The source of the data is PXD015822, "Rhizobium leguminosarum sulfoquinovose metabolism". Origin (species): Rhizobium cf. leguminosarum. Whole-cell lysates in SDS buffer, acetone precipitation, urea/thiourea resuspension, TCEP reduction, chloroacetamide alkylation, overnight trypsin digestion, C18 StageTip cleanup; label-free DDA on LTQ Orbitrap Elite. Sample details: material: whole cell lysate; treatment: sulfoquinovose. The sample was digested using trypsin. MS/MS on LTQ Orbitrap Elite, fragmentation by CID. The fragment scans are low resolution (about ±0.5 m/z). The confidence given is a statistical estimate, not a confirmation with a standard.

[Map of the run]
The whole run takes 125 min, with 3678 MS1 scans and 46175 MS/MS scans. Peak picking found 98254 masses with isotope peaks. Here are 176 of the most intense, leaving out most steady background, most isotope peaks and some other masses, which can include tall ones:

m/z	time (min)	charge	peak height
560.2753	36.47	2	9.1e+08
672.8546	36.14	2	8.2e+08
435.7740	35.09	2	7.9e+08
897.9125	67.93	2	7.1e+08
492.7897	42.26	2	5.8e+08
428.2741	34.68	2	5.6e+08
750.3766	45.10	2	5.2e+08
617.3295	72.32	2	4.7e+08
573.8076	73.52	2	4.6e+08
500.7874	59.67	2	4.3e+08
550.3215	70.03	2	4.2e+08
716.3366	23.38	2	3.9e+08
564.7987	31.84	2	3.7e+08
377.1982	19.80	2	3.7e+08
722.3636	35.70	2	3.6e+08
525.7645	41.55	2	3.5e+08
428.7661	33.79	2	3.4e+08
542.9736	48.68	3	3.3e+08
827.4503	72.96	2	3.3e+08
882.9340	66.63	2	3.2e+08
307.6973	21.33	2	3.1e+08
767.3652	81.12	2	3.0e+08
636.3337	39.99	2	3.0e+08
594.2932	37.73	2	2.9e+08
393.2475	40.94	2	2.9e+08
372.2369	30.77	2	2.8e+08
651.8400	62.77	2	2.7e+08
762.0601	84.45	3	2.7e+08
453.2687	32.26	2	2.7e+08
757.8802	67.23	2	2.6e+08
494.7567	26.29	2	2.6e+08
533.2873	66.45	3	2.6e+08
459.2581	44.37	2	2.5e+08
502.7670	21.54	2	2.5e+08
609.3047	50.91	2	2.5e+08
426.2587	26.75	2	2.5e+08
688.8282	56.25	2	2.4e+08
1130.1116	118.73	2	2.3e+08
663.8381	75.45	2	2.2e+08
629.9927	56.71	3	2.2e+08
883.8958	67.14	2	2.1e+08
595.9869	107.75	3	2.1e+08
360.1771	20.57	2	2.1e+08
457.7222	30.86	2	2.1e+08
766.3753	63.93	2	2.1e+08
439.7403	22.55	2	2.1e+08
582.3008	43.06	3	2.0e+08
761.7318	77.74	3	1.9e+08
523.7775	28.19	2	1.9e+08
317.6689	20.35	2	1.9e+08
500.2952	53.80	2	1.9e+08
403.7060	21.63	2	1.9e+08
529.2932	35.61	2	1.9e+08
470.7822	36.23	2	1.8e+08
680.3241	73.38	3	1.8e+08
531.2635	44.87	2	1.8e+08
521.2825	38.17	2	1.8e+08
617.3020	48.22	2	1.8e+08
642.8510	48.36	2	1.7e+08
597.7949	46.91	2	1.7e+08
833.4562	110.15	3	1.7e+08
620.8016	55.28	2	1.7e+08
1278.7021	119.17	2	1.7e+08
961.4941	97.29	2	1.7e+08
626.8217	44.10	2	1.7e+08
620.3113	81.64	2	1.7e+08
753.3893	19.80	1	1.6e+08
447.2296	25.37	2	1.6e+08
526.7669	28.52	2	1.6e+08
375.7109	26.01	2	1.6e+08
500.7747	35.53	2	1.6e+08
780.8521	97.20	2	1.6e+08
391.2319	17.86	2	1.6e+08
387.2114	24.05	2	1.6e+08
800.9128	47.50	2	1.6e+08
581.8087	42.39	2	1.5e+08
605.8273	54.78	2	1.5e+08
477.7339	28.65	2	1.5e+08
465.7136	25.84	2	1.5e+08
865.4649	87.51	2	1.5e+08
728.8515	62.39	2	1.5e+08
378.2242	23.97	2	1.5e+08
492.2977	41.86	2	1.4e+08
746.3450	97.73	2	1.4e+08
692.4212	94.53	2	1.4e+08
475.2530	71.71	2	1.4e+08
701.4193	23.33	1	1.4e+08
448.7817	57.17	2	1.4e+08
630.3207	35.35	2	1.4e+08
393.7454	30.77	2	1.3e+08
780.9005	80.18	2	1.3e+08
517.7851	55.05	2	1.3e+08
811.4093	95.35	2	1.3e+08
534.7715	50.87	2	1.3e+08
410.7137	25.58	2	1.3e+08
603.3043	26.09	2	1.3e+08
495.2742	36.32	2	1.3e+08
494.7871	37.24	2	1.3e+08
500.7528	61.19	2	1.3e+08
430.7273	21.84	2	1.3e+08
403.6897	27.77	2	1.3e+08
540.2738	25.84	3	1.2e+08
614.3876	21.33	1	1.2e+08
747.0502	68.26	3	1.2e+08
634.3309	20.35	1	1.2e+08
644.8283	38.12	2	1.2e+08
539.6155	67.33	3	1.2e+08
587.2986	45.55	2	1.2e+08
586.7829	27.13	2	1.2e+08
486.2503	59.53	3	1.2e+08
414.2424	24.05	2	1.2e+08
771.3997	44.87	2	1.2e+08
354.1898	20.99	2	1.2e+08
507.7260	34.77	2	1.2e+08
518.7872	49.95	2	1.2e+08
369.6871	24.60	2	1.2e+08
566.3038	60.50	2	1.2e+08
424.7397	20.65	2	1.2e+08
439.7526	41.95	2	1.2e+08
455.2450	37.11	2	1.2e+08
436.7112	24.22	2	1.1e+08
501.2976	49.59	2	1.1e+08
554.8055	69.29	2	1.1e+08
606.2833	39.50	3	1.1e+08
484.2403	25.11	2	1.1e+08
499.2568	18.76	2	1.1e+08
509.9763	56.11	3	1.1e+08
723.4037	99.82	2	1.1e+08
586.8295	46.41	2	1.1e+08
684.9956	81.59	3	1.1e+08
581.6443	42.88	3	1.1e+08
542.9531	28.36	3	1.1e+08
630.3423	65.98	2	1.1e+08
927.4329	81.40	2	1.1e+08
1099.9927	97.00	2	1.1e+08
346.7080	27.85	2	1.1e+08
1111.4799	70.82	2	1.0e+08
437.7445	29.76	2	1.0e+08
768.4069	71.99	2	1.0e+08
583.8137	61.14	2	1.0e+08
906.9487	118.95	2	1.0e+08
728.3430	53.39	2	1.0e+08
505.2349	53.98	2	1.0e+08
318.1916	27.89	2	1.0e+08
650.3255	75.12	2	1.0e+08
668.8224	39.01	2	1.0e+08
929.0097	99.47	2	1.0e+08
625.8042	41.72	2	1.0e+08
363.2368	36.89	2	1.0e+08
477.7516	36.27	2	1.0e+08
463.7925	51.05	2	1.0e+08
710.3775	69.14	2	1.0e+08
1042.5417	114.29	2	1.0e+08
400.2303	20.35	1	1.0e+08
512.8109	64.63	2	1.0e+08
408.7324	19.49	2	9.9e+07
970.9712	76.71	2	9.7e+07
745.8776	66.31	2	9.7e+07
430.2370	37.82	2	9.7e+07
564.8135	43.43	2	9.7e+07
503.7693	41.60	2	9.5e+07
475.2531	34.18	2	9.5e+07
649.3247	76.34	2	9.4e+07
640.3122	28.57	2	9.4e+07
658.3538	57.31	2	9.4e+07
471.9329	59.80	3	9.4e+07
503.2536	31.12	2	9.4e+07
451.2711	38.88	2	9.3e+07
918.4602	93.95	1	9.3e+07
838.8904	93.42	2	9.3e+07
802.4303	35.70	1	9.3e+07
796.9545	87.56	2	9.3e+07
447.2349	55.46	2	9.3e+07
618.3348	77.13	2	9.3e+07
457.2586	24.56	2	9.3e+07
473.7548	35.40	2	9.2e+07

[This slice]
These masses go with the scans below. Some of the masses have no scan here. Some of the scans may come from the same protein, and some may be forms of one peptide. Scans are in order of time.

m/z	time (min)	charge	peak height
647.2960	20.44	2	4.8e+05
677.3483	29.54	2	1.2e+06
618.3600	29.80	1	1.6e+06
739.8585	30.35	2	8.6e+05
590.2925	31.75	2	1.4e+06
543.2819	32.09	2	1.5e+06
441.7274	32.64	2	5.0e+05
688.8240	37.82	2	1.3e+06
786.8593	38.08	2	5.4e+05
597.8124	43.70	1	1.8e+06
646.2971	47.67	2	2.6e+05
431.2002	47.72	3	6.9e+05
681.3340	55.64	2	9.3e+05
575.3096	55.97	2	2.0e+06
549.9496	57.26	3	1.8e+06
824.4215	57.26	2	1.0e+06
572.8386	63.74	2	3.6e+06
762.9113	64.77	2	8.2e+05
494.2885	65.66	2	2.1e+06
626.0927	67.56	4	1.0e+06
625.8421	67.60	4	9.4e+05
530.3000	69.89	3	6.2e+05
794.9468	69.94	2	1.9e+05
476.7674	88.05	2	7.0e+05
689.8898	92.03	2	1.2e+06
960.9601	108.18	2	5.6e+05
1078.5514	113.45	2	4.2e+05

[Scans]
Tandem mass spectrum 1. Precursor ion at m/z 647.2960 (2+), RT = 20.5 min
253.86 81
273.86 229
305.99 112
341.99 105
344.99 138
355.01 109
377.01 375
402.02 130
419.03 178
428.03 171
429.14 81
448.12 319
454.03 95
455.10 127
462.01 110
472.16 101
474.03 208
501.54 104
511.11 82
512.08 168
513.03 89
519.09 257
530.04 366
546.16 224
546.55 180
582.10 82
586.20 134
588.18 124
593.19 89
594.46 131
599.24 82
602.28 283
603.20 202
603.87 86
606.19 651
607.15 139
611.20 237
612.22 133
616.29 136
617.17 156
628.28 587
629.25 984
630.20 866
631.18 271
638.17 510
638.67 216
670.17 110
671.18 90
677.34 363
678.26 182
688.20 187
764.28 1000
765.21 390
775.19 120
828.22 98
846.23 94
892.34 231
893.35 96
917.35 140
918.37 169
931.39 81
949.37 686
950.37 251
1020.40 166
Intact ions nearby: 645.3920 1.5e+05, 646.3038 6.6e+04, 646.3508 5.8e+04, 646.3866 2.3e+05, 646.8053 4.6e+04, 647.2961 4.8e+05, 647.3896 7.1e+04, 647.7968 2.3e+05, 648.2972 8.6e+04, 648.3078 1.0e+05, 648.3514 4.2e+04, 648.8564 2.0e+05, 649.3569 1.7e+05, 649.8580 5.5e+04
Match: SEAGGQSASAAAMR [near certain, 98%]
Source protein: a variant or close relative of histidine kinase (A4A59_27535, A0A154ICY2, Rhizobium leguminosarum)
Annotated peaks:
y2: 305.99
b4: 344.99
y3: 377.01
b5: 402.02
y4: 448.12
b6-H2O: 512.08
y5: 519.09
b6: 530.04
y6-H2O: 588.18
b7-H2O: 599.24
y13++: 603.87
y6: 606.19
y6 M+1: 607.15
b7: 617.17
parent-H2O++: 638.17
b8-H2O: 670.17
y7: 677.34
y7 M+1: 678.26
b8: 688.20
y8: 764.28
y8 M+1: 765.21
b9: 775.19
b10-H2O: 828.22
b10: 846.23
y9: 892.34
y9 M+1: 893.35
b11: 917.35
y10-H2O: 931.39
y10: 949.37
y10 M+1: 950.37

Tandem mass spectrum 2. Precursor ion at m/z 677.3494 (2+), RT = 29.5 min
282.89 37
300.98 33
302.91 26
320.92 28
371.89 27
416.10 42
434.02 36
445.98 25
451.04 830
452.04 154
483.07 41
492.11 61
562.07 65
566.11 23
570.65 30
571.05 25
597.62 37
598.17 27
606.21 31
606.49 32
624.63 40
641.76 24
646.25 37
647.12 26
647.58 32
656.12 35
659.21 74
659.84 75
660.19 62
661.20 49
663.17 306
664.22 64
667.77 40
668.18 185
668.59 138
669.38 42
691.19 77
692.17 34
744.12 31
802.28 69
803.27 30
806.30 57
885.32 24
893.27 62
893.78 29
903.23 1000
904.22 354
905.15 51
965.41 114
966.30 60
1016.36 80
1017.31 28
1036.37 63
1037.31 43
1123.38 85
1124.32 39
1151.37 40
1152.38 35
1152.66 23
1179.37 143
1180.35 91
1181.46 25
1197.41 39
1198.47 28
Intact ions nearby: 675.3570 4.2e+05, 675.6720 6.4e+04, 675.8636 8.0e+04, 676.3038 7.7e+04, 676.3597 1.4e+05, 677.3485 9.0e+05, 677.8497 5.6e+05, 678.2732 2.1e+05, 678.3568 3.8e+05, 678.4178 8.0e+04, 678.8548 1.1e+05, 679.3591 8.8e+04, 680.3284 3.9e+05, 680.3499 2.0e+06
Match: AAASAYRPDLYR [near certain, 99%]
Source protein: ABC transporter substrate-binding protein (HLI17_10735, A0A7Y2W516, Rhizobium laguerreae)
Annotated peaks:
b4-H2O: 282.89
b4: 300.98
y3: 451.04
y3 M+1: 452.04
y4: 566.11
y9++: 570.65
y5-NH3: 646.25
y5: 663.17
y5 M+1: 664.22
parent-H2O++: 668.18
b7: 691.19
b7 M+1: 692.17
y6-NH3: 802.28
y6-NH3 M+1: 803.27
b9-H2O: 885.32
b9: 903.23
b9 M+1: 904.22
y7-NH3: 965.41
y7-NH3 M+1: 966.30
b10: 1016.36
b10 M+1: 1017.31
y8-NH3: 1036.37
y8-NH3 M+1: 1037.31
y9-NH3: 1123.38
y9-NH3 M+1: 1124.32
a11: 1151.37
b11: 1179.37
b11 M+1: 1180.35

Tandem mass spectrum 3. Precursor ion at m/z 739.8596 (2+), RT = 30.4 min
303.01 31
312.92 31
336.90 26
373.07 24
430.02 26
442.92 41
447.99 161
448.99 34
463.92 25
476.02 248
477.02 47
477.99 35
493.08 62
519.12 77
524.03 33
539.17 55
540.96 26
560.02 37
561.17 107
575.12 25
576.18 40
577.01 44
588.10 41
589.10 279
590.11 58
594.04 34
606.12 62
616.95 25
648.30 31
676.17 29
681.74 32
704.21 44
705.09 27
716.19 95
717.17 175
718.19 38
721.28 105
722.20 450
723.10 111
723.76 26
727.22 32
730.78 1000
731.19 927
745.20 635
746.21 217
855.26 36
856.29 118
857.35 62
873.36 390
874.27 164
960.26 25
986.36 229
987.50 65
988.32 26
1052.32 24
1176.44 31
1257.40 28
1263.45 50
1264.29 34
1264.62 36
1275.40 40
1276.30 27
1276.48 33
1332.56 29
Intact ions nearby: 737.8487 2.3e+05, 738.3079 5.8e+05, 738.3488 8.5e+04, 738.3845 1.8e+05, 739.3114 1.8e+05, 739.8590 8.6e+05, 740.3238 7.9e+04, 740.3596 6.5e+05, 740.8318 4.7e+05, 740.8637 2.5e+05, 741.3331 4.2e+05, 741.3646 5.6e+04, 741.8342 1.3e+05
Match: QSGGYIQPESEVGK [near certain, 99%]
Source protein: histidine kinase (A4A59_27535, A0A154ICY2, Rhizobium leguminosarum)
Annotated peaks:
y3: 303.01
b4-NH3: 312.92
y7++: 373.07
b5-NH3: 476.02
b5-NH3 M+1: 477.02
b5: 493.08
y5: 519.12
y10++: 575.12
b6-H2O: 588.10
b6-NH3: 589.10
b6-NH3 M+1: 590.11
b6: 606.12
y6: 648.30
b7-H2O: 716.19
b7-NH3: 717.17
b7-NH3 M+1: 718.19
y7-H2O: 727.22
parent-H2O++: 730.78
y7: 745.20
y7 M+1: 746.21
y8-H2O: 855.26
y8-NH3: 856.29
y8-NH3 M+1: 857.35
y8: 873.36
y8 M+1: 874.27
b9: 960.26
y9: 986.36
y9 M+1: 987.50
b11: 1176.44
b12-H2O: 1257.40
y12: 1263.45
y12 M+1: 1264.29
b12: 1275.40
b12 M+1: 1276.30

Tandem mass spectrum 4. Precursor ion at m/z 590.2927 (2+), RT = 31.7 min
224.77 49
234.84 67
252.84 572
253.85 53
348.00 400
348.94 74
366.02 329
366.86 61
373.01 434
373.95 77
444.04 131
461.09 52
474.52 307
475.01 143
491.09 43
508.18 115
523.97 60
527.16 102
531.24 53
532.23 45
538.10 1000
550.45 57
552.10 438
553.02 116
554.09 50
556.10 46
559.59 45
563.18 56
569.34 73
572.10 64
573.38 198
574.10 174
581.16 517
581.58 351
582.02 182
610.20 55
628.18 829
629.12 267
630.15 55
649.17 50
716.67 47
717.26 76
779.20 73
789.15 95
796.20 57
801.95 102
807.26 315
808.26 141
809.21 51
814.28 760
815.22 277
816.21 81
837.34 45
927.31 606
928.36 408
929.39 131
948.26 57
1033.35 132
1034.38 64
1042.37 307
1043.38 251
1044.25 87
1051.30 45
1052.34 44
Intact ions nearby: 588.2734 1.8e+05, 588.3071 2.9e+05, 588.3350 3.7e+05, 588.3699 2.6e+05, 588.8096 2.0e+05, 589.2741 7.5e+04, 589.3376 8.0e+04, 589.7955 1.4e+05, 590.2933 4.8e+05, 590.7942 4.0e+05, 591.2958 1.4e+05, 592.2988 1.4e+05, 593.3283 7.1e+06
Match: HDIWPSAPEK [near certain, 99%]
Source protein: ABC transporter substrate-binding protein (HLI17_10735, A0A7Y2W516, Rhizobium laguerreae)
Annotated peaks:
b2: 252.84
b3-H2O: 348.00
b3: 366.02
b3 M+1: 366.86
y3: 373.01
y3 M+1: 373.95
y4: 444.04
y5: 531.24
b4: 552.10
b4 M+1: 553.02
parent-H2O++: 581.16
y6-H2O: 610.20
y6: 628.18
y6 M+1: 629.12
b5: 649.17
a7: 779.20
b7-H2O: 789.15
y7-H2O: 796.20
b7: 807.26
b7 M+1: 808.26
y7: 814.28
y7 M+1: 815.22
y8: 927.31
y8 M+1: 928.36
b9: 1033.35
b9 M+1: 1034.38
y9: 1042.37
y9 M+1: 1043.38

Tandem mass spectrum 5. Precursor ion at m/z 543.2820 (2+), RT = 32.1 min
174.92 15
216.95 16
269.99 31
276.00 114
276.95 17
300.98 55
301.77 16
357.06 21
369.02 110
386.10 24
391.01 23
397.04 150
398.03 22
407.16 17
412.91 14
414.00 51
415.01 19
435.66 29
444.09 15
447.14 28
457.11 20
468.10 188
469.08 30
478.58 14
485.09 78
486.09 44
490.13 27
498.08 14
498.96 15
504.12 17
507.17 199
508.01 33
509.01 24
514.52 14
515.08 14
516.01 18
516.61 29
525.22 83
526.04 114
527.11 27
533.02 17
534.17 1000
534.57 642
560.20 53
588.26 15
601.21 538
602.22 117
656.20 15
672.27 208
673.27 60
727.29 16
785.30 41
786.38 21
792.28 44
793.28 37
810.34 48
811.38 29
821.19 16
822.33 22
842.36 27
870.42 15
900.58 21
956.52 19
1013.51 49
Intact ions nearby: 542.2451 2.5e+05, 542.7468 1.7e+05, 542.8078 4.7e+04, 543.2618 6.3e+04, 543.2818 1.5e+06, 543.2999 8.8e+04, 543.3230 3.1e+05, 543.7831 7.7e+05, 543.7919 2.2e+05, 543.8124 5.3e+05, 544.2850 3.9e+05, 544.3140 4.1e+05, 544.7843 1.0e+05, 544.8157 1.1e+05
Match: QGDIAPLDTR [near certain, 99%]
Source protein: histidine kinase (A4A59_27535, A0A154ICY2, Rhizobium leguminosarum)
Annotated peaks:
y2: 276.00
b3: 300.98
a4: 386.10
y3: 391.01
b4-NH3: 397.04
b4-NH3 M+1: 398.03
b4: 414.00
b4 M+1: 415.01
a5: 457.11
b5-NH3: 468.10
b5-NH3 M+1: 469.08
b5: 485.09
y4: 504.12
parent-H2O++: 534.17
y5: 601.21
y5 M+1: 602.22
y6: 672.27
y6 M+1: 673.27
y7: 785.30
y7 M+1: 786.38
b8-H2O: 792.28
b8: 810.34
b8 M+1: 811.38

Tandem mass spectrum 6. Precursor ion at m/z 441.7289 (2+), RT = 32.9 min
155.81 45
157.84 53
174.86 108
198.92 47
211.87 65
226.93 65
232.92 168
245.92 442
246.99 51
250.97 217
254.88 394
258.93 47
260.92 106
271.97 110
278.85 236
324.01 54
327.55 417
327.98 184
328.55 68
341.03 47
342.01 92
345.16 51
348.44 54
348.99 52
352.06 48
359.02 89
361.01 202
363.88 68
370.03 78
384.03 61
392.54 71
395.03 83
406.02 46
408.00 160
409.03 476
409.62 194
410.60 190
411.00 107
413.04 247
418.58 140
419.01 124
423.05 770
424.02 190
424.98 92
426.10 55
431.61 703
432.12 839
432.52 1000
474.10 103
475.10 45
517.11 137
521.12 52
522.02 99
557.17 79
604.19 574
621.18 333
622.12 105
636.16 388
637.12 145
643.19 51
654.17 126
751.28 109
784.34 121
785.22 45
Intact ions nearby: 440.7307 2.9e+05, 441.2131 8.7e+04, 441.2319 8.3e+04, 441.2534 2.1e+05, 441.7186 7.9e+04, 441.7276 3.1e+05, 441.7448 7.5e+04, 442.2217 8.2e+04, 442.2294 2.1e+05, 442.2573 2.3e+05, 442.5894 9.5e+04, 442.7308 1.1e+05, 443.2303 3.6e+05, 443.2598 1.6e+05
Match: MFSGVVSR [very likely, 85%] or other [long shot, 15%]
Source protein: histidine kinase (A4A59_27535, A0A154ICY2, Rhizobium leguminosarum)
Annotated peaks:
y1: 174.86
a2: 250.97
b2-H2O: 260.92
b2: 278.85
b3-NH3: 348.99
y3: 361.01
a4: 395.03
b4: 423.05
b4 M+1: 424.02
parent-H2O++: 432.52
y5: 517.11
b5: 522.02
y6: 604.19
b6: 621.18
b6 M+1: 622.12
y7: 751.28

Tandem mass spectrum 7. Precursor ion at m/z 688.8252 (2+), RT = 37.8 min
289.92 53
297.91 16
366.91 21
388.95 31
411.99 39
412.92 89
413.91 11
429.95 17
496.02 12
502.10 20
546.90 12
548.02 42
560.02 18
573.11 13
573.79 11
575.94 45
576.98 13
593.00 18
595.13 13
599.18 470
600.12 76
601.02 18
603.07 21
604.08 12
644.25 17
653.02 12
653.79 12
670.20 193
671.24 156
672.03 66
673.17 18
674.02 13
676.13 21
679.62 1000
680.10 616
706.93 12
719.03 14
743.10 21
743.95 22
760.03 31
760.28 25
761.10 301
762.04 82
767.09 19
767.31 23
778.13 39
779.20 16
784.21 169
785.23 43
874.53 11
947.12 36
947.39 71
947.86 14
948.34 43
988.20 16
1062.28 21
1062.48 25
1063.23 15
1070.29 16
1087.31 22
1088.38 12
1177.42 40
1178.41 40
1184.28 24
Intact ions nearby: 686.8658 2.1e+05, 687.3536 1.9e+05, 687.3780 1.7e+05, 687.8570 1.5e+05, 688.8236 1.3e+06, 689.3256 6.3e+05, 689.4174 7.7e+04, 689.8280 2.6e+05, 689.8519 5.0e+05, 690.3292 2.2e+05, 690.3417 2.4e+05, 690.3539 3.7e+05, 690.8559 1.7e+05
Match: QADDYNAPLVDR [near certain, 99%]
Source protein: histidine kinase (A4A59_27535, A0A154ICY2, Rhizobium leguminosarum)
Annotated peaks:
y2: 289.92
y3: 388.95
b4-H2O: 411.99
b4-NH3: 412.92
b4-NH3 M+1: 413.91
b5-NH3: 575.94
b5-NH3 M+1: 576.98
y5: 599.18
y5 M+1: 600.12
y6: 670.20
parent-H2O++: 679.62
b7-H2O: 760.03
b7-NH3: 761.10
b7-NH3 M+1: 762.04
y7-NH3: 767.31
b7: 778.13
b7 M+1: 779.20
y7: 784.21
y7 M+1: 785.23
y8: 947.39
y9: 1062.48
b10: 1087.31
b10 M+1: 1088.38
y10: 1177.42
b11-H2O: 1184.28

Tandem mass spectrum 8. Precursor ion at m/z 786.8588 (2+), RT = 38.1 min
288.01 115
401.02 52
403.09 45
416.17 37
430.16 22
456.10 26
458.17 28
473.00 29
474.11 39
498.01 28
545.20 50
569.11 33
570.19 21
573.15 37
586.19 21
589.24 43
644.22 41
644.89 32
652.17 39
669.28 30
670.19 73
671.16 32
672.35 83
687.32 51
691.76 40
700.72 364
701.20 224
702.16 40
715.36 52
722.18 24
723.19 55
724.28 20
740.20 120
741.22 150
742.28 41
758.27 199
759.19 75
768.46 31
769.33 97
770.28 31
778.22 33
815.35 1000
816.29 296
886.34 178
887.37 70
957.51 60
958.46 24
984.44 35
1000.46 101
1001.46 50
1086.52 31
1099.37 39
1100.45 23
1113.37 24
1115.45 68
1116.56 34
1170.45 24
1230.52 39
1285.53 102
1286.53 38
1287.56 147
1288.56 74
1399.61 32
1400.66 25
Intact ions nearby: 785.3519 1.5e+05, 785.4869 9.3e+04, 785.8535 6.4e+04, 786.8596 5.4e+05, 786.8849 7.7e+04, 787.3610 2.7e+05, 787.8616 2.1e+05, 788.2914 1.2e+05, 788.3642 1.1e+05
Match: TALGDDNAPEDADIR [near certain, 99%]
Source protein: ABC transporter substrate-binding protein (HLI17_10735, A0A7Y2W516, Rhizobium laguerreae)
Annotated peaks:
y2: 288.01
y3: 403.09
a5: 430.16
b5: 458.17
y4: 474.11
a6: 545.20
b6: 573.15
y5: 589.24
y12++: 644.22
b7-H2O: 669.28
b7-NH3: 670.19
b7-NH3 M+1: 671.16
b7: 687.32
y13++: 700.72
b8-H2O: 740.20
b8-NH3: 741.22
b8-NH3 M+1: 742.28
b8: 758.27
b8 M+1: 759.19
y7: 815.35
y7 M+1: 816.29
y8: 886.34
y8 M+1: 887.37
b10: 984.44
y9: 1000.46
y9 M+1: 1001.46
b11: 1099.37
b11 M+1: 1100.45
y10: 1115.45
y10 M+1: 1116.56
b12: 1170.45
y11: 1230.52
b13: 1285.53
b13 M+1: 1286.53
y12: 1287.56
y12 M+1: 1288.56

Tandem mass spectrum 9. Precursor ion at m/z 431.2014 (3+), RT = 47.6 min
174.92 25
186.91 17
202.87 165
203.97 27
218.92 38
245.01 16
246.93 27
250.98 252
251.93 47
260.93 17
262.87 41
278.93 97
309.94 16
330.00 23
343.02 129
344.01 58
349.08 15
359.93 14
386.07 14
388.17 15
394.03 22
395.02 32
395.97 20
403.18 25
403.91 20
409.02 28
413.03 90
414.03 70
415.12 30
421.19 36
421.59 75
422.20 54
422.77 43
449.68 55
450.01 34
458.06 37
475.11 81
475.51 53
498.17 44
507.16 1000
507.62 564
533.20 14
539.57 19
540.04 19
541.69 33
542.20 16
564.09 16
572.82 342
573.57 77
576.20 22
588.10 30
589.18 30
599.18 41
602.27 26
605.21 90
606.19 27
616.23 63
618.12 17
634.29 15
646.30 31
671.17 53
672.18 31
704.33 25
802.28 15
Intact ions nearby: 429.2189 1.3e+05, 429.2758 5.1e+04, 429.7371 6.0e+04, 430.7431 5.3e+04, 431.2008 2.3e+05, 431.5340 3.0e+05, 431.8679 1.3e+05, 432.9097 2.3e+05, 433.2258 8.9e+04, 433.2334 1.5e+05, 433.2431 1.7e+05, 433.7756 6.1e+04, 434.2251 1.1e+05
Match: FMDGHVFDPAR [near certain, 99%]
Source protein: ABC transporter substrate-binding protein (HLI17_10735, A0A7Y2W516, Rhizobium laguerreae)
Annotated peaks:
y1: 174.92
a2: 250.98
b2: 278.93
y3: 343.02
b3: 394.03
y7++: 421.19
y8++: 449.68
y4: 458.06
b8++: 475.11
y9++: 507.16
y10++: 572.82
b5: 588.10
y5: 605.21
y5 M+1: 606.19
y6: 704.33

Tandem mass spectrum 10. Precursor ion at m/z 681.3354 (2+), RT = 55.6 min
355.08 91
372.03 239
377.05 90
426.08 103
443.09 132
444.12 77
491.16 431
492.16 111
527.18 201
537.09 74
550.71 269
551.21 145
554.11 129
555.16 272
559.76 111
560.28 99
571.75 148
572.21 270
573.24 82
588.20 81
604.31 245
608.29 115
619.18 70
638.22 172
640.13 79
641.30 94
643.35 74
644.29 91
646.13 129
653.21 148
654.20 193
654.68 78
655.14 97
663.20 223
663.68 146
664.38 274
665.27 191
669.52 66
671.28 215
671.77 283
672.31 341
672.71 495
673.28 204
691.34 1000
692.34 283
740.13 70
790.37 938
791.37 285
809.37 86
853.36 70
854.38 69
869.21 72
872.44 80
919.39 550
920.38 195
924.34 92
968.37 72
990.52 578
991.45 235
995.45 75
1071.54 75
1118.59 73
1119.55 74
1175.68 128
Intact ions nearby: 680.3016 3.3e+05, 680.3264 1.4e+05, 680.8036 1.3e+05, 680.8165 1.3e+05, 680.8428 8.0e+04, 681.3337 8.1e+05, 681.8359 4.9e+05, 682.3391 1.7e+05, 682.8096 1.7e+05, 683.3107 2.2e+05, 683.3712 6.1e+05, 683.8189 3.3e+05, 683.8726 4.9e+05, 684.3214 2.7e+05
Match: WGQAEVSLNMAR [near certain, 99%]
Source protein: ABC transporter substrate-binding protein (HLI17_10735, A0A7Y2W516, Rhizobium laguerreae)
Annotated peaks:
b3-NH3: 355.08
b3: 372.03
y3: 377.05
b4-NH3: 426.08
b4: 443.09
y4: 491.16
y4 M+1: 492.16
b5-H2O: 554.11
b5-NH3: 555.16
y10++: 559.76
b5: 572.21
b5 M+1: 573.24
y5: 604.31
a6: 643.35
b6-H2O: 653.21
b6-NH3: 654.20
b6: 671.28
parent-H2O++: 672.71
y6: 691.34
y6 M+1: 692.34
y7: 790.37
y7 M+1: 791.37
b8-H2O: 853.36
y8: 919.39
y8 M+1: 920.38
b9-NH3: 968.37
y9: 990.52
y9 M+1: 991.45
y10: 1118.59
y11: 1175.68

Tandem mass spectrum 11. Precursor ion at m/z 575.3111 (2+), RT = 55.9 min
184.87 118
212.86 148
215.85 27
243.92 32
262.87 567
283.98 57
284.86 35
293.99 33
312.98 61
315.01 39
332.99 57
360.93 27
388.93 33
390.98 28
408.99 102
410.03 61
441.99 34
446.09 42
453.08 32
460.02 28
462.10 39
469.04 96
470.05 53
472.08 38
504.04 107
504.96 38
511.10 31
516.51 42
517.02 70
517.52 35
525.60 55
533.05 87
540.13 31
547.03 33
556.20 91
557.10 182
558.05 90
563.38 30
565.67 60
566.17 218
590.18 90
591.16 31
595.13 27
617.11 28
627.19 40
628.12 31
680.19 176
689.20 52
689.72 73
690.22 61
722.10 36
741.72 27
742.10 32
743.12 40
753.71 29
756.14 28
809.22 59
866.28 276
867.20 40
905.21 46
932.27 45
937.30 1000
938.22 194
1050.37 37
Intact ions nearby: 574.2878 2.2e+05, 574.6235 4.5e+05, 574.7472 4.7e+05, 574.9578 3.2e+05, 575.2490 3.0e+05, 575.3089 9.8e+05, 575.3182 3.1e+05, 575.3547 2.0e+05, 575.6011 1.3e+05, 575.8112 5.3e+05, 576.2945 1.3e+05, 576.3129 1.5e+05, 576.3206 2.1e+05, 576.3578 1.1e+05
Match: VLAGEFSLDAK [near certain, 99%]
Source protein: ABC transporter substrate-binding protein (HLI17_10735, A0A7Y2W516, Rhizobium laguerreae)
Annotated peaks:
a2: 184.87
b2: 212.86
b3: 283.98
a4: 312.98
y3-H2O: 315.01
y3: 332.99
y4: 446.09
y9++: 469.04
y10++: 525.60
y5: 533.05
parent-H2O++: 566.17
b6: 617.11
y6: 680.19
y7: 809.22
y8: 866.28
y8 M+1: 867.20
b9: 932.27
y9: 937.30
y9 M+1: 938.22
y10: 1050.37

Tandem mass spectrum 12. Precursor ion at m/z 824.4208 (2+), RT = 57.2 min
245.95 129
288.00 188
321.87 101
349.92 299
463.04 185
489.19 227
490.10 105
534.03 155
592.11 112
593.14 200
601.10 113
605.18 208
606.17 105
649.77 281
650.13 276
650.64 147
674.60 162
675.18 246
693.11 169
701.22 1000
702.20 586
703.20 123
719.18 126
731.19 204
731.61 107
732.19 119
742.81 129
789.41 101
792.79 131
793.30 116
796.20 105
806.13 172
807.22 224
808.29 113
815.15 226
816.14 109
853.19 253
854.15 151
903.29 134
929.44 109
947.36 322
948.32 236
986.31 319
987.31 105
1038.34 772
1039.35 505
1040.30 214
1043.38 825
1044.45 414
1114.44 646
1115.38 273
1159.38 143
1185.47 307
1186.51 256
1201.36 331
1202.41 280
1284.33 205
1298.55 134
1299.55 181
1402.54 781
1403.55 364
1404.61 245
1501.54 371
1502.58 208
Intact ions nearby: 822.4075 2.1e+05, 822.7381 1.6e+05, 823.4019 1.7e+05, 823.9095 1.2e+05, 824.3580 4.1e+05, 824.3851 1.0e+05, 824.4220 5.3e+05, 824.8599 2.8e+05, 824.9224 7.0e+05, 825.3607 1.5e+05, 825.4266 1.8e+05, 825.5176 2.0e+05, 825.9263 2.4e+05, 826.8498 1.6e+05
Match: YWLAAGGIDPDKDVK [near certain, 99%]
Source protein: ABC transporter substrate-binding protein (HLI17_10735, A0A7Y2W516, Rhizobium laguerreae)
Annotated peaks:
y2: 245.95
b2: 349.92
b3: 463.04
y4: 489.19
b4: 534.03
y12++: 593.14
b5: 605.18
b5 M+1: 606.17
y13++: 649.77
y6: 701.22
y6 M+1: 702.20
b7: 719.18
y14++: 742.81
parent-H2O++: 815.15
y8: 929.44
b9: 947.36
b9 M+1: 948.32
y9: 986.31
y9 M+1: 987.31
y10: 1043.38
y11: 1114.44
y11 M+1: 1115.38
b11: 1159.38
y12: 1185.47
y12 M+1: 1186.51
y13: 1298.55
b13: 1402.54
b13 M+1: 1403.55
b14: 1501.54
b14 M+1: 1502.58

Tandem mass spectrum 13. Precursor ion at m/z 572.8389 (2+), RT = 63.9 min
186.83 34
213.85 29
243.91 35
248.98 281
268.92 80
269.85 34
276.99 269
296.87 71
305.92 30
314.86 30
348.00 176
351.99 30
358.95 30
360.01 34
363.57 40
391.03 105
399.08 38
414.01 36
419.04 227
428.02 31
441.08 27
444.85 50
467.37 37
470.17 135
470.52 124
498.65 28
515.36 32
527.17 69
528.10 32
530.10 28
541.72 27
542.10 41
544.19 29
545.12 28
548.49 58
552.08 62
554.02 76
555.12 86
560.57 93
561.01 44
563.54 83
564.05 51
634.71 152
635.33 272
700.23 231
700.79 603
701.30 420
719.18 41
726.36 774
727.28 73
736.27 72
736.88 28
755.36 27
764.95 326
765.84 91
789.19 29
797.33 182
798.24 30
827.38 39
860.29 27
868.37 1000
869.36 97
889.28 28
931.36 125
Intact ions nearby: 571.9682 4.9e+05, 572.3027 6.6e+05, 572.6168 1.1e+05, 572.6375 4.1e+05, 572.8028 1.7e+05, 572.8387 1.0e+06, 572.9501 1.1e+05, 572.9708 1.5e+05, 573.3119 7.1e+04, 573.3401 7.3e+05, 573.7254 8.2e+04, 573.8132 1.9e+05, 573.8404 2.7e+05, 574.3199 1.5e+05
Match: YIAAPVEIIR [very likely, 95%]
Source protein: ABC transporter substrate-binding protein (HLI17_10735, A0A7Y2W516, Rhizobium laguerreae)
Annotated peaks:
a2: 248.98
b2: 276.99
b3: 348.00
a4: 391.03
y7++: 399.08
b4: 419.04
y4: 530.10
parent-H2O++: 563.54
y6: 726.36
y6 M+1: 727.28
y7: 797.33
y7 M+1: 798.24
y8: 868.37
y8 M+1: 869.36

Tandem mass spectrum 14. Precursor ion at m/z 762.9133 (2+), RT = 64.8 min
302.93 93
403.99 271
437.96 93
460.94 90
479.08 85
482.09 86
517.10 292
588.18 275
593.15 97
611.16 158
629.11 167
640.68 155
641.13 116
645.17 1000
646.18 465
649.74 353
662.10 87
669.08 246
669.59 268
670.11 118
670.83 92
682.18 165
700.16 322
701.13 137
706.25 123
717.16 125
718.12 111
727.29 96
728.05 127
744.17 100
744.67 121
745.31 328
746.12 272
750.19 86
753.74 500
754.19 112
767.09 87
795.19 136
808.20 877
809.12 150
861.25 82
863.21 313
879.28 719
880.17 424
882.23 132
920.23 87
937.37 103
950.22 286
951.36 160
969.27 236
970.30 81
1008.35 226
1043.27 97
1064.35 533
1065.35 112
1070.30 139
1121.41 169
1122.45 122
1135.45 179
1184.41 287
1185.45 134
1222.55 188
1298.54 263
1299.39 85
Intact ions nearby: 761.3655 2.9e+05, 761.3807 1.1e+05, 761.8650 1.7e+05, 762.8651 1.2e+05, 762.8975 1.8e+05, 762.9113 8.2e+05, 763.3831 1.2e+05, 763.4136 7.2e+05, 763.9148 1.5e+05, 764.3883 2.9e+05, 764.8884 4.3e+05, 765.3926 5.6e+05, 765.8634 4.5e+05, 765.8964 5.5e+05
Match: IIYANAAYGALTGAR [near certain, 99%]
Source protein: histidine kinase (A4A59_27535, A0A154ICY2, Rhizobium leguminosarum)
Annotated peaks:
y3: 302.93
y4: 403.99
y5: 517.10
y6: 588.18
b6-NH3: 629.11
y7: 645.17
y13++: 649.74
b7-NH3: 700.16
b7-NH3 M+1: 701.13
y14++: 706.25
b7: 717.16
parent-H2O++: 753.74
y8: 808.20
y8 M+1: 809.12
y9-H2O: 861.25
b8-NH3: 863.21
y9: 879.28
y9 M+1: 880.17
b9-NH3: 920.23
b9: 937.37
y10: 950.22
y10 M+1: 951.36
b10: 1008.35
y11: 1064.35
y11 M+1: 1065.35
b11: 1121.41
b11 M+1: 1122.45
y12: 1135.45
b12: 1222.55
y13: 1298.54
y13 M+1: 1299.39

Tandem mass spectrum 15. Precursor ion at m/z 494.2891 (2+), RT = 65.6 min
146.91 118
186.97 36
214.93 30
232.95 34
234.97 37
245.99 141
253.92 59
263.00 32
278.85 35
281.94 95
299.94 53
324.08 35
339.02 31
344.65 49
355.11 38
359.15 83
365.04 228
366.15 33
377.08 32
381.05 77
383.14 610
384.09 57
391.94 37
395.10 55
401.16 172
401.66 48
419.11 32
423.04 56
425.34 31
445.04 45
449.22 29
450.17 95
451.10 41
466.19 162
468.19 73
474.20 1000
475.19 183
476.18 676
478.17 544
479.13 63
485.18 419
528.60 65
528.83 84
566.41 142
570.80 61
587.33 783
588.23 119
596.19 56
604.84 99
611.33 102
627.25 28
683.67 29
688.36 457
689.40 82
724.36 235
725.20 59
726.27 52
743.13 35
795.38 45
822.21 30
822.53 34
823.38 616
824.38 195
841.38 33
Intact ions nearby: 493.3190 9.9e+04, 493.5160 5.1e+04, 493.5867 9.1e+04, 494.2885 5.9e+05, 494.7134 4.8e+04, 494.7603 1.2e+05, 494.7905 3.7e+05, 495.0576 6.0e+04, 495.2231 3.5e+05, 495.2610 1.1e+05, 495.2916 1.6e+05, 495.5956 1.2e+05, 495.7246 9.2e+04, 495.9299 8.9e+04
Match: EGLTLDLVK [near certain, 99%]
Source protein: ABC transporter substrate-binding protein (HLI17_10735, A0A7Y2W516, Rhizobium laguerreae)
Annotated peaks:
y1: 146.91
b2: 186.97
y2: 245.99
b3-H2O: 281.94
y6++: 344.65
y3: 359.15
b4-H2O: 383.14
b4-H2O M+1: 384.09
b4: 401.16
y4: 474.20
y4 M+1: 475.19
parent-H2O++: 485.18
y5: 587.33
y5 M+1: 588.23
b6-H2O: 611.33
y6: 688.36
y6 M+1: 689.40
b7-H2O: 724.36
b7-H2O M+1: 725.20
b8-H2O: 823.38
b8-H2O M+1: 824.38

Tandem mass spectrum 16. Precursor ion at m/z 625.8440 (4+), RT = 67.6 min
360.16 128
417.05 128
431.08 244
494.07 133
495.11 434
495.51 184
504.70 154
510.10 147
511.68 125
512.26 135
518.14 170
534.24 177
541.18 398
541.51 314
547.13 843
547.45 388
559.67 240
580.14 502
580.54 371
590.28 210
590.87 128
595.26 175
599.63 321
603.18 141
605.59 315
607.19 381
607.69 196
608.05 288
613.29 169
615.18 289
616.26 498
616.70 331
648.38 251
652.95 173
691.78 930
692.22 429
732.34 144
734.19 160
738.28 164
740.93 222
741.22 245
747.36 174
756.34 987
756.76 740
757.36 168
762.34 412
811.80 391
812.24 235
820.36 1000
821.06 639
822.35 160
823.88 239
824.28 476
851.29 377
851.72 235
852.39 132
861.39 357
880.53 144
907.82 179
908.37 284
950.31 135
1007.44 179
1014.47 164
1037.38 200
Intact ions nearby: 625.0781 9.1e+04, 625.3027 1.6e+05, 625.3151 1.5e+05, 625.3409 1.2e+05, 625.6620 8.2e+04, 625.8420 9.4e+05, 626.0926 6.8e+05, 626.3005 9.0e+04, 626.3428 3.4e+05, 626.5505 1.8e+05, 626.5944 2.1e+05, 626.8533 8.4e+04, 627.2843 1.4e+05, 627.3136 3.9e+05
Match: APHLETIVQESDRPQLAAALAAAK [near certain, 98%]
Source protein: histidine kinase (A4A59_27535, A0A154ICY2, Rhizobium leguminosarum)
Annotated peaks:
y4: 360.16
b9++: 495.11
y16+++: 547.45
y17+++: 580.54
y12++: 590.87
y7: 615.18
y13++: 648.38
y14++: 691.78
y15++: 756.34
b7: 762.34
y16++: 820.36
b15++: 851.29
b8: 861.39
b16++: 907.82
b19++: 1014.47

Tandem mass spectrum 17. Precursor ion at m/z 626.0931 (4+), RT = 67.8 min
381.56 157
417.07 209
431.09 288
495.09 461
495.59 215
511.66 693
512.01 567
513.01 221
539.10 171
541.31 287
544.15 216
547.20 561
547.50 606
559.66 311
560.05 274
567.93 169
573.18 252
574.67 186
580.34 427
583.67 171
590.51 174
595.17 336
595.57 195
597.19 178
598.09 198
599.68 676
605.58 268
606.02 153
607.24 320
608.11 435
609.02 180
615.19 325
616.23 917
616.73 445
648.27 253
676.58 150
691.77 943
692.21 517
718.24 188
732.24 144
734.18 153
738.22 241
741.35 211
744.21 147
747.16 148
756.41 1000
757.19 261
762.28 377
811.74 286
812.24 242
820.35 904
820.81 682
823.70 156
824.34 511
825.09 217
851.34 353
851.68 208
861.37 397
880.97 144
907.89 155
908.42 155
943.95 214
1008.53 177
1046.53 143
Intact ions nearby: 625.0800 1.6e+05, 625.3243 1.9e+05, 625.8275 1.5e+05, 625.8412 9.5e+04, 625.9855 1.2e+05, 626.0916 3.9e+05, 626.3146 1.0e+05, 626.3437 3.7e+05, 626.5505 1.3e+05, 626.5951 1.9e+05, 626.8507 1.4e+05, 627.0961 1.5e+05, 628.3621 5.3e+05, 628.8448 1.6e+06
Match: APHLETIVQESDRPQLAAALAAAK as its M+1 isotope [near certain, 99%]
Source protein: histidine kinase (A4A59_27535, A0A154ICY2, Rhizobium leguminosarum)
Annotated peaks:
b7++: 381.56
b9++: 495.09
y6: 544.15
y16+++: 547.50
b10++: 559.66
y17+++: 580.34
y7-H2O: 597.19
y7: 615.19
y13++: 648.27
y14++: 691.77
b7-H2O: 744.21
y15++: 756.41
b7: 762.28
y16++: 820.35
b15++: 851.34
b8: 861.37
b16++: 907.89

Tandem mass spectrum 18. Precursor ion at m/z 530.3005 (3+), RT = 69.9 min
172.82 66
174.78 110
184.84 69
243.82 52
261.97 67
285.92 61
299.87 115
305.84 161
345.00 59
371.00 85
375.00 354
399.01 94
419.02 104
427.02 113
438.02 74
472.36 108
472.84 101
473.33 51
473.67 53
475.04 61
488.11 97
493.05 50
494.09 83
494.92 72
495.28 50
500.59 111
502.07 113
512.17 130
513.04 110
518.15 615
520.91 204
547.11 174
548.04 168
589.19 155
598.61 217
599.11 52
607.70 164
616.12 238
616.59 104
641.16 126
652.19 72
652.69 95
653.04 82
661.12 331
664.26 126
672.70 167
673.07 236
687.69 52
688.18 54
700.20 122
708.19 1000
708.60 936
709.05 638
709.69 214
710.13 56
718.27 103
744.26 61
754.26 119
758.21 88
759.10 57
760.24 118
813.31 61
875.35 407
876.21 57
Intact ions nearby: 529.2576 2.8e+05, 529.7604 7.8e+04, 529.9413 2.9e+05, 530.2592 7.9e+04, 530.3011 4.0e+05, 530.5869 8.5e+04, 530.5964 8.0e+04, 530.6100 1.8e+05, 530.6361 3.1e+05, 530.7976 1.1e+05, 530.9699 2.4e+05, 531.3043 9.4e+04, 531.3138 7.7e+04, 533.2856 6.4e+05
Match: KATEVQTLETLLSR [very likely, 95%]
Source protein: histidine kinase (A4A59_27535, A0A154ICY2, Rhizobium leguminosarum)
Annotated peaks:
y2: 261.97
y3: 375.00
b5-NH3: 512.17
y5: 589.19
b11++: 607.70
b12++: 664.26
b13++: 708.19
y6: 718.27
b7: 758.21

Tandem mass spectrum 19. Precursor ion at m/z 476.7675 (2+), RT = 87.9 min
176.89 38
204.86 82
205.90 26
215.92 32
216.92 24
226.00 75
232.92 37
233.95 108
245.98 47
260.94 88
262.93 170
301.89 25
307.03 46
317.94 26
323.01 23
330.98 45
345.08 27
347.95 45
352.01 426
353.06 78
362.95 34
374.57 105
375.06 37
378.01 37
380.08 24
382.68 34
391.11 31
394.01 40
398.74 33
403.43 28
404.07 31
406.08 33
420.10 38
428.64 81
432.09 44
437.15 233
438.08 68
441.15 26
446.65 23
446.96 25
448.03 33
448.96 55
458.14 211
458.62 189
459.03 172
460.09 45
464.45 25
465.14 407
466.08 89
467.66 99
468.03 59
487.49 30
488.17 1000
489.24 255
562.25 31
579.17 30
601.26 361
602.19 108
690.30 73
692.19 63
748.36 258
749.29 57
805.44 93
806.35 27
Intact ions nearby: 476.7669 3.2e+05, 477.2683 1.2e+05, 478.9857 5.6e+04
Match: FGFLPKPF [near certain, 99%]
Source protein: histidine kinase (A4A59_27535, A0A154ICY2, Rhizobium leguminosarum)
Annotated peaks:
b2: 204.86
y2: 262.93
b3: 352.01
b3 M+1: 353.06
y6++: 374.57
y3: 391.11
a4: 437.15
b4: 465.14
b4 M+1: 466.08
parent-H2O++: 467.66
y4: 488.17
y4 M+1: 489.24
b5: 562.25
y5: 601.26
y5 M+1: 602.19
b6: 690.30
y6: 748.36
y6 M+1: 749.29
y7: 805.44
y7 M+1: 806.35

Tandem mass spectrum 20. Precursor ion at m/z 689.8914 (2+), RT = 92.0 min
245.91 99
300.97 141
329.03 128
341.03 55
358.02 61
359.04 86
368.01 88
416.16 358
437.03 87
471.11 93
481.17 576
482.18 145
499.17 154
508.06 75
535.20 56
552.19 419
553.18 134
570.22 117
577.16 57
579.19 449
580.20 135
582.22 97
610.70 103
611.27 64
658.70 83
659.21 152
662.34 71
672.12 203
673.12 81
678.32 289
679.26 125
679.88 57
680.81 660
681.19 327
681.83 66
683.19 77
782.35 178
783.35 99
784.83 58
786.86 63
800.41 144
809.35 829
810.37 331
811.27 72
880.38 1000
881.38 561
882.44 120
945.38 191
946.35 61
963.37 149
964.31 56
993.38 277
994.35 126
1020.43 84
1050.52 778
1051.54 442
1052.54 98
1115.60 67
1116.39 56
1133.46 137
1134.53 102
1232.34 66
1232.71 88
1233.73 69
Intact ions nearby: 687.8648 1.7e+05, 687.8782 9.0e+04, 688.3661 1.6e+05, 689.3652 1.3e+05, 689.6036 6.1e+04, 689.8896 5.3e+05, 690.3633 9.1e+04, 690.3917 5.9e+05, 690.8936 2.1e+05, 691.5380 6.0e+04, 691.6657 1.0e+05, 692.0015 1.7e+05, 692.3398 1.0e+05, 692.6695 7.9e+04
Match: GTGLGLAMVYGIVK [near certain, 99%]
Source protein: histidine kinase (A4A59_27535, A0A154ICY2, Rhizobium leguminosarum)
Annotated peaks:
b4: 329.03
a5: 358.02
y3: 359.04
b5-H2O: 368.01
y4: 416.16
a6: 471.11
b6-H2O: 481.17
b6-H2O M+1: 482.18
b6: 499.17
b7-H2O: 552.19
b7-H2O M+1: 553.18
b7: 570.22
y5: 579.19
y5 M+1: 580.20
y11++: 582.22
y12++: 610.70
y6: 678.32
y6 M+1: 679.26
parent-H2O++: 680.81
b8-H2O: 683.19
b9-H2O: 782.35
b9-H2O M+1: 783.35
b9: 800.41
y7: 809.35
y7 M+1: 810.37
y8: 880.38
y8 M+1: 881.38
b10-H2O: 945.38
b10-H2O M+1: 946.35
b10: 963.37
b10 M+1: 964.31
y9: 993.38
y9 M+1: 994.35
b11: 1020.43
y10: 1050.52
y10 M+1: 1051.54
b12-H2O: 1115.60
b12: 1133.46
b12 M+1: 1134.53
b13: 1232.71
b13 M+1: 1233.73

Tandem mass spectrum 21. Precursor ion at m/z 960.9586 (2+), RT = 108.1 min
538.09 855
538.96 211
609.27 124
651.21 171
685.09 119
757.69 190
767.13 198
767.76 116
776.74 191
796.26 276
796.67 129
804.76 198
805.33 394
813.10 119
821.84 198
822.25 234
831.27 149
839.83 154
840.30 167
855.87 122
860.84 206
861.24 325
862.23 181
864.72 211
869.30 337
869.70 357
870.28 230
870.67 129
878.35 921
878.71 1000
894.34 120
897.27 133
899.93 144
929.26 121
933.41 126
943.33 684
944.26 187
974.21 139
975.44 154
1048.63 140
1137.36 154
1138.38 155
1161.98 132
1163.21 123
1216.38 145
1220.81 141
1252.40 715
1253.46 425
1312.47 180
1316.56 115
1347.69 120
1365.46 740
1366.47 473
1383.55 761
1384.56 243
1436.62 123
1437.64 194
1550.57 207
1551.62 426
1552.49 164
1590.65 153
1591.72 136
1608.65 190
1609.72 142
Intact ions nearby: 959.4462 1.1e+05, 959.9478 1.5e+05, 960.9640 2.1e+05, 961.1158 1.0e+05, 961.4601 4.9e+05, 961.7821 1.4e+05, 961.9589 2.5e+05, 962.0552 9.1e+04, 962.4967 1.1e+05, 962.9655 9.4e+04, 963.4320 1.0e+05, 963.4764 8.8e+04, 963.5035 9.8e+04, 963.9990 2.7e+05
Match: ELQNAIDYLDHAPAGFF [near certain, 99%]
Source protein: histidine kinase (A4A59_27535, A0A154ICY2, Rhizobium leguminosarum)
Annotated peaks:
y5: 538.09
y5 M+1: 538.96
y6: 609.27
b6-H2O: 651.21
b15++: 804.76
y15++: 839.83
y8: 861.24
y8 M+1: 862.23
b16++: 878.35
b8-H2O: 929.26
y9: 974.21
y10: 1137.36
y11: 1252.40
y11 M+1: 1253.46
b11: 1312.47
y12: 1365.46
y12 M+1: 1366.47
b12: 1383.55
b12 M+1: 1384.56
y13: 1436.62
y14: 1550.57
b14: 1551.62
b14 M+1: 1552.49
b15-H2O: 1590.65
b15-H2O M+1: 1591.72
b15: 1608.65
b15 M+1: 1609.72

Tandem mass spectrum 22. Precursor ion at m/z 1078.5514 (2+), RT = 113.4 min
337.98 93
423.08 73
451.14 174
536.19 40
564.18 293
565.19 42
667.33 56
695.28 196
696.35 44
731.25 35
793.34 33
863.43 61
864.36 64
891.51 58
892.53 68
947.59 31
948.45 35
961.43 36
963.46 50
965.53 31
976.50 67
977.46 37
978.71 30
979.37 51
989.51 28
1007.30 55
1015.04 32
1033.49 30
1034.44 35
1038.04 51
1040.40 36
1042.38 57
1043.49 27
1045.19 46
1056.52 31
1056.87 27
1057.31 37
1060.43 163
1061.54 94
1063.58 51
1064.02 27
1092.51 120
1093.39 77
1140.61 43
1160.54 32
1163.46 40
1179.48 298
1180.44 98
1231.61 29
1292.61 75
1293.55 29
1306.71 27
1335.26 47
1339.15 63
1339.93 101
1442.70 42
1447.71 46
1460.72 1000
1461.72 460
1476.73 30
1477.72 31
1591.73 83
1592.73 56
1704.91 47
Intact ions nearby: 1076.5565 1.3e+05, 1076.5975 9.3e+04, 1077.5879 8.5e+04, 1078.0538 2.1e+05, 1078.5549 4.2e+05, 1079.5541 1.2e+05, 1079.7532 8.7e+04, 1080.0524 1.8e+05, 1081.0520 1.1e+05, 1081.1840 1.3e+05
Match: not identified

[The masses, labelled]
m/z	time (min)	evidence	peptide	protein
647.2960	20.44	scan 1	SEAGGQSASAAAMR	a variant or close relative of histidine kinase (A0A154ICY2)
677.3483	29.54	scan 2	AAASAYRPDLYR	ABC transporter substrate-binding protein (A0A7Y2W516)
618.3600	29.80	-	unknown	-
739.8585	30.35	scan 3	QSGGYIQPESEVGK	histidine kinase (A0A154ICY2)
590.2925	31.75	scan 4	HDIWPSAPEK	ABC transporter substrate-binding protein (A0A7Y2W516)
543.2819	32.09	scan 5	QGDIAPLDTR	histidine kinase (A0A154ICY2)
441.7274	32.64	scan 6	MFSGVVSR	histidine kinase (A0A154ICY2)
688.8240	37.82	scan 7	QADDYNAPLVDR	histidine kinase (A0A154ICY2)
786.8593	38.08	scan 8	TALGDDNAPEDADIR	ABC transporter substrate-binding protein (A0A7Y2W516)
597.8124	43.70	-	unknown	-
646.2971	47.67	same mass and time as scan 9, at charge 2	FMDGHVFDPAR	ABC transporter substrate-binding protein (A0A7Y2W516)
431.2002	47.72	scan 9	FMDGHVFDPAR	ABC transporter substrate-binding protein (A0A7Y2W516)
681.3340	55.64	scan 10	WGQAEVSLNMAR	ABC transporter substrate-binding protein (A0A7Y2W516)
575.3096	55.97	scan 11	VLAGEFSLDAK	ABC transporter substrate-binding protein (A0A7Y2W516)
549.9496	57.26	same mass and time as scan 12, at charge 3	YWLAAGGIDPDKDVK	ABC transporter substrate-binding protein (A0A7Y2W516)
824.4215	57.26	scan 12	YWLAAGGIDPDKDVK	ABC transporter substrate-binding protein (A0A7Y2W516)
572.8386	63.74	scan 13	YIAAPVEIIR	ABC transporter substrate-binding protein (A0A7Y2W516)
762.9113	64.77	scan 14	IIYANAAYGALTGAR	histidine kinase (A0A154ICY2)
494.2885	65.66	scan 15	EGLTLDLVK	ABC transporter substrate-binding protein (A0A7Y2W516)
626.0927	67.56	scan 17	APHLETIVQESDRPQLAAALAAAK as its M+1 isotope	histidine kinase (A0A154ICY2)
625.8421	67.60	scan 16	APHLETIVQESDRPQLAAALAAAK	histidine kinase (A0A154ICY2)
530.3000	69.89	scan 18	KATEVQTLETLLSR	histidine kinase (A0A154ICY2)
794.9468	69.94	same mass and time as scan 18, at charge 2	KATEVQTLETLLSR	histidine kinase (A0A154ICY2)
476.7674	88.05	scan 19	FGFLPKPF	histidine kinase (A0A154ICY2)
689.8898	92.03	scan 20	GTGLGLAMVYGIVK	histidine kinase (A0A154ICY2)
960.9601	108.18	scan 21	ELQNAIDYLDHAPAGFF	histidine kinase (A0A154ICY2)
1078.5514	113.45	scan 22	unknown	-

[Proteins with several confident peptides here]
- Scans 1, 3, 5, 6, 7, 14, 16, 17, 18, 19, 20 and 21: 11 peptides of histidine kinase (A4A59_27535, A0A154ICY2, Rhizobium leguminosarum) or of its close relatives.
- Scans 2, 4, 8, 9, 10, 11, 12, 13 and 15: 9 peptides of ABC transporter substrate-binding protein (HLI17_10735, A0A7Y2W516, Rhizobium laguerreae). These scans cover residues 51-59, 173-187, 231-240, 288-297, 299-309, 344-382 and 392-402 of its 424 residues.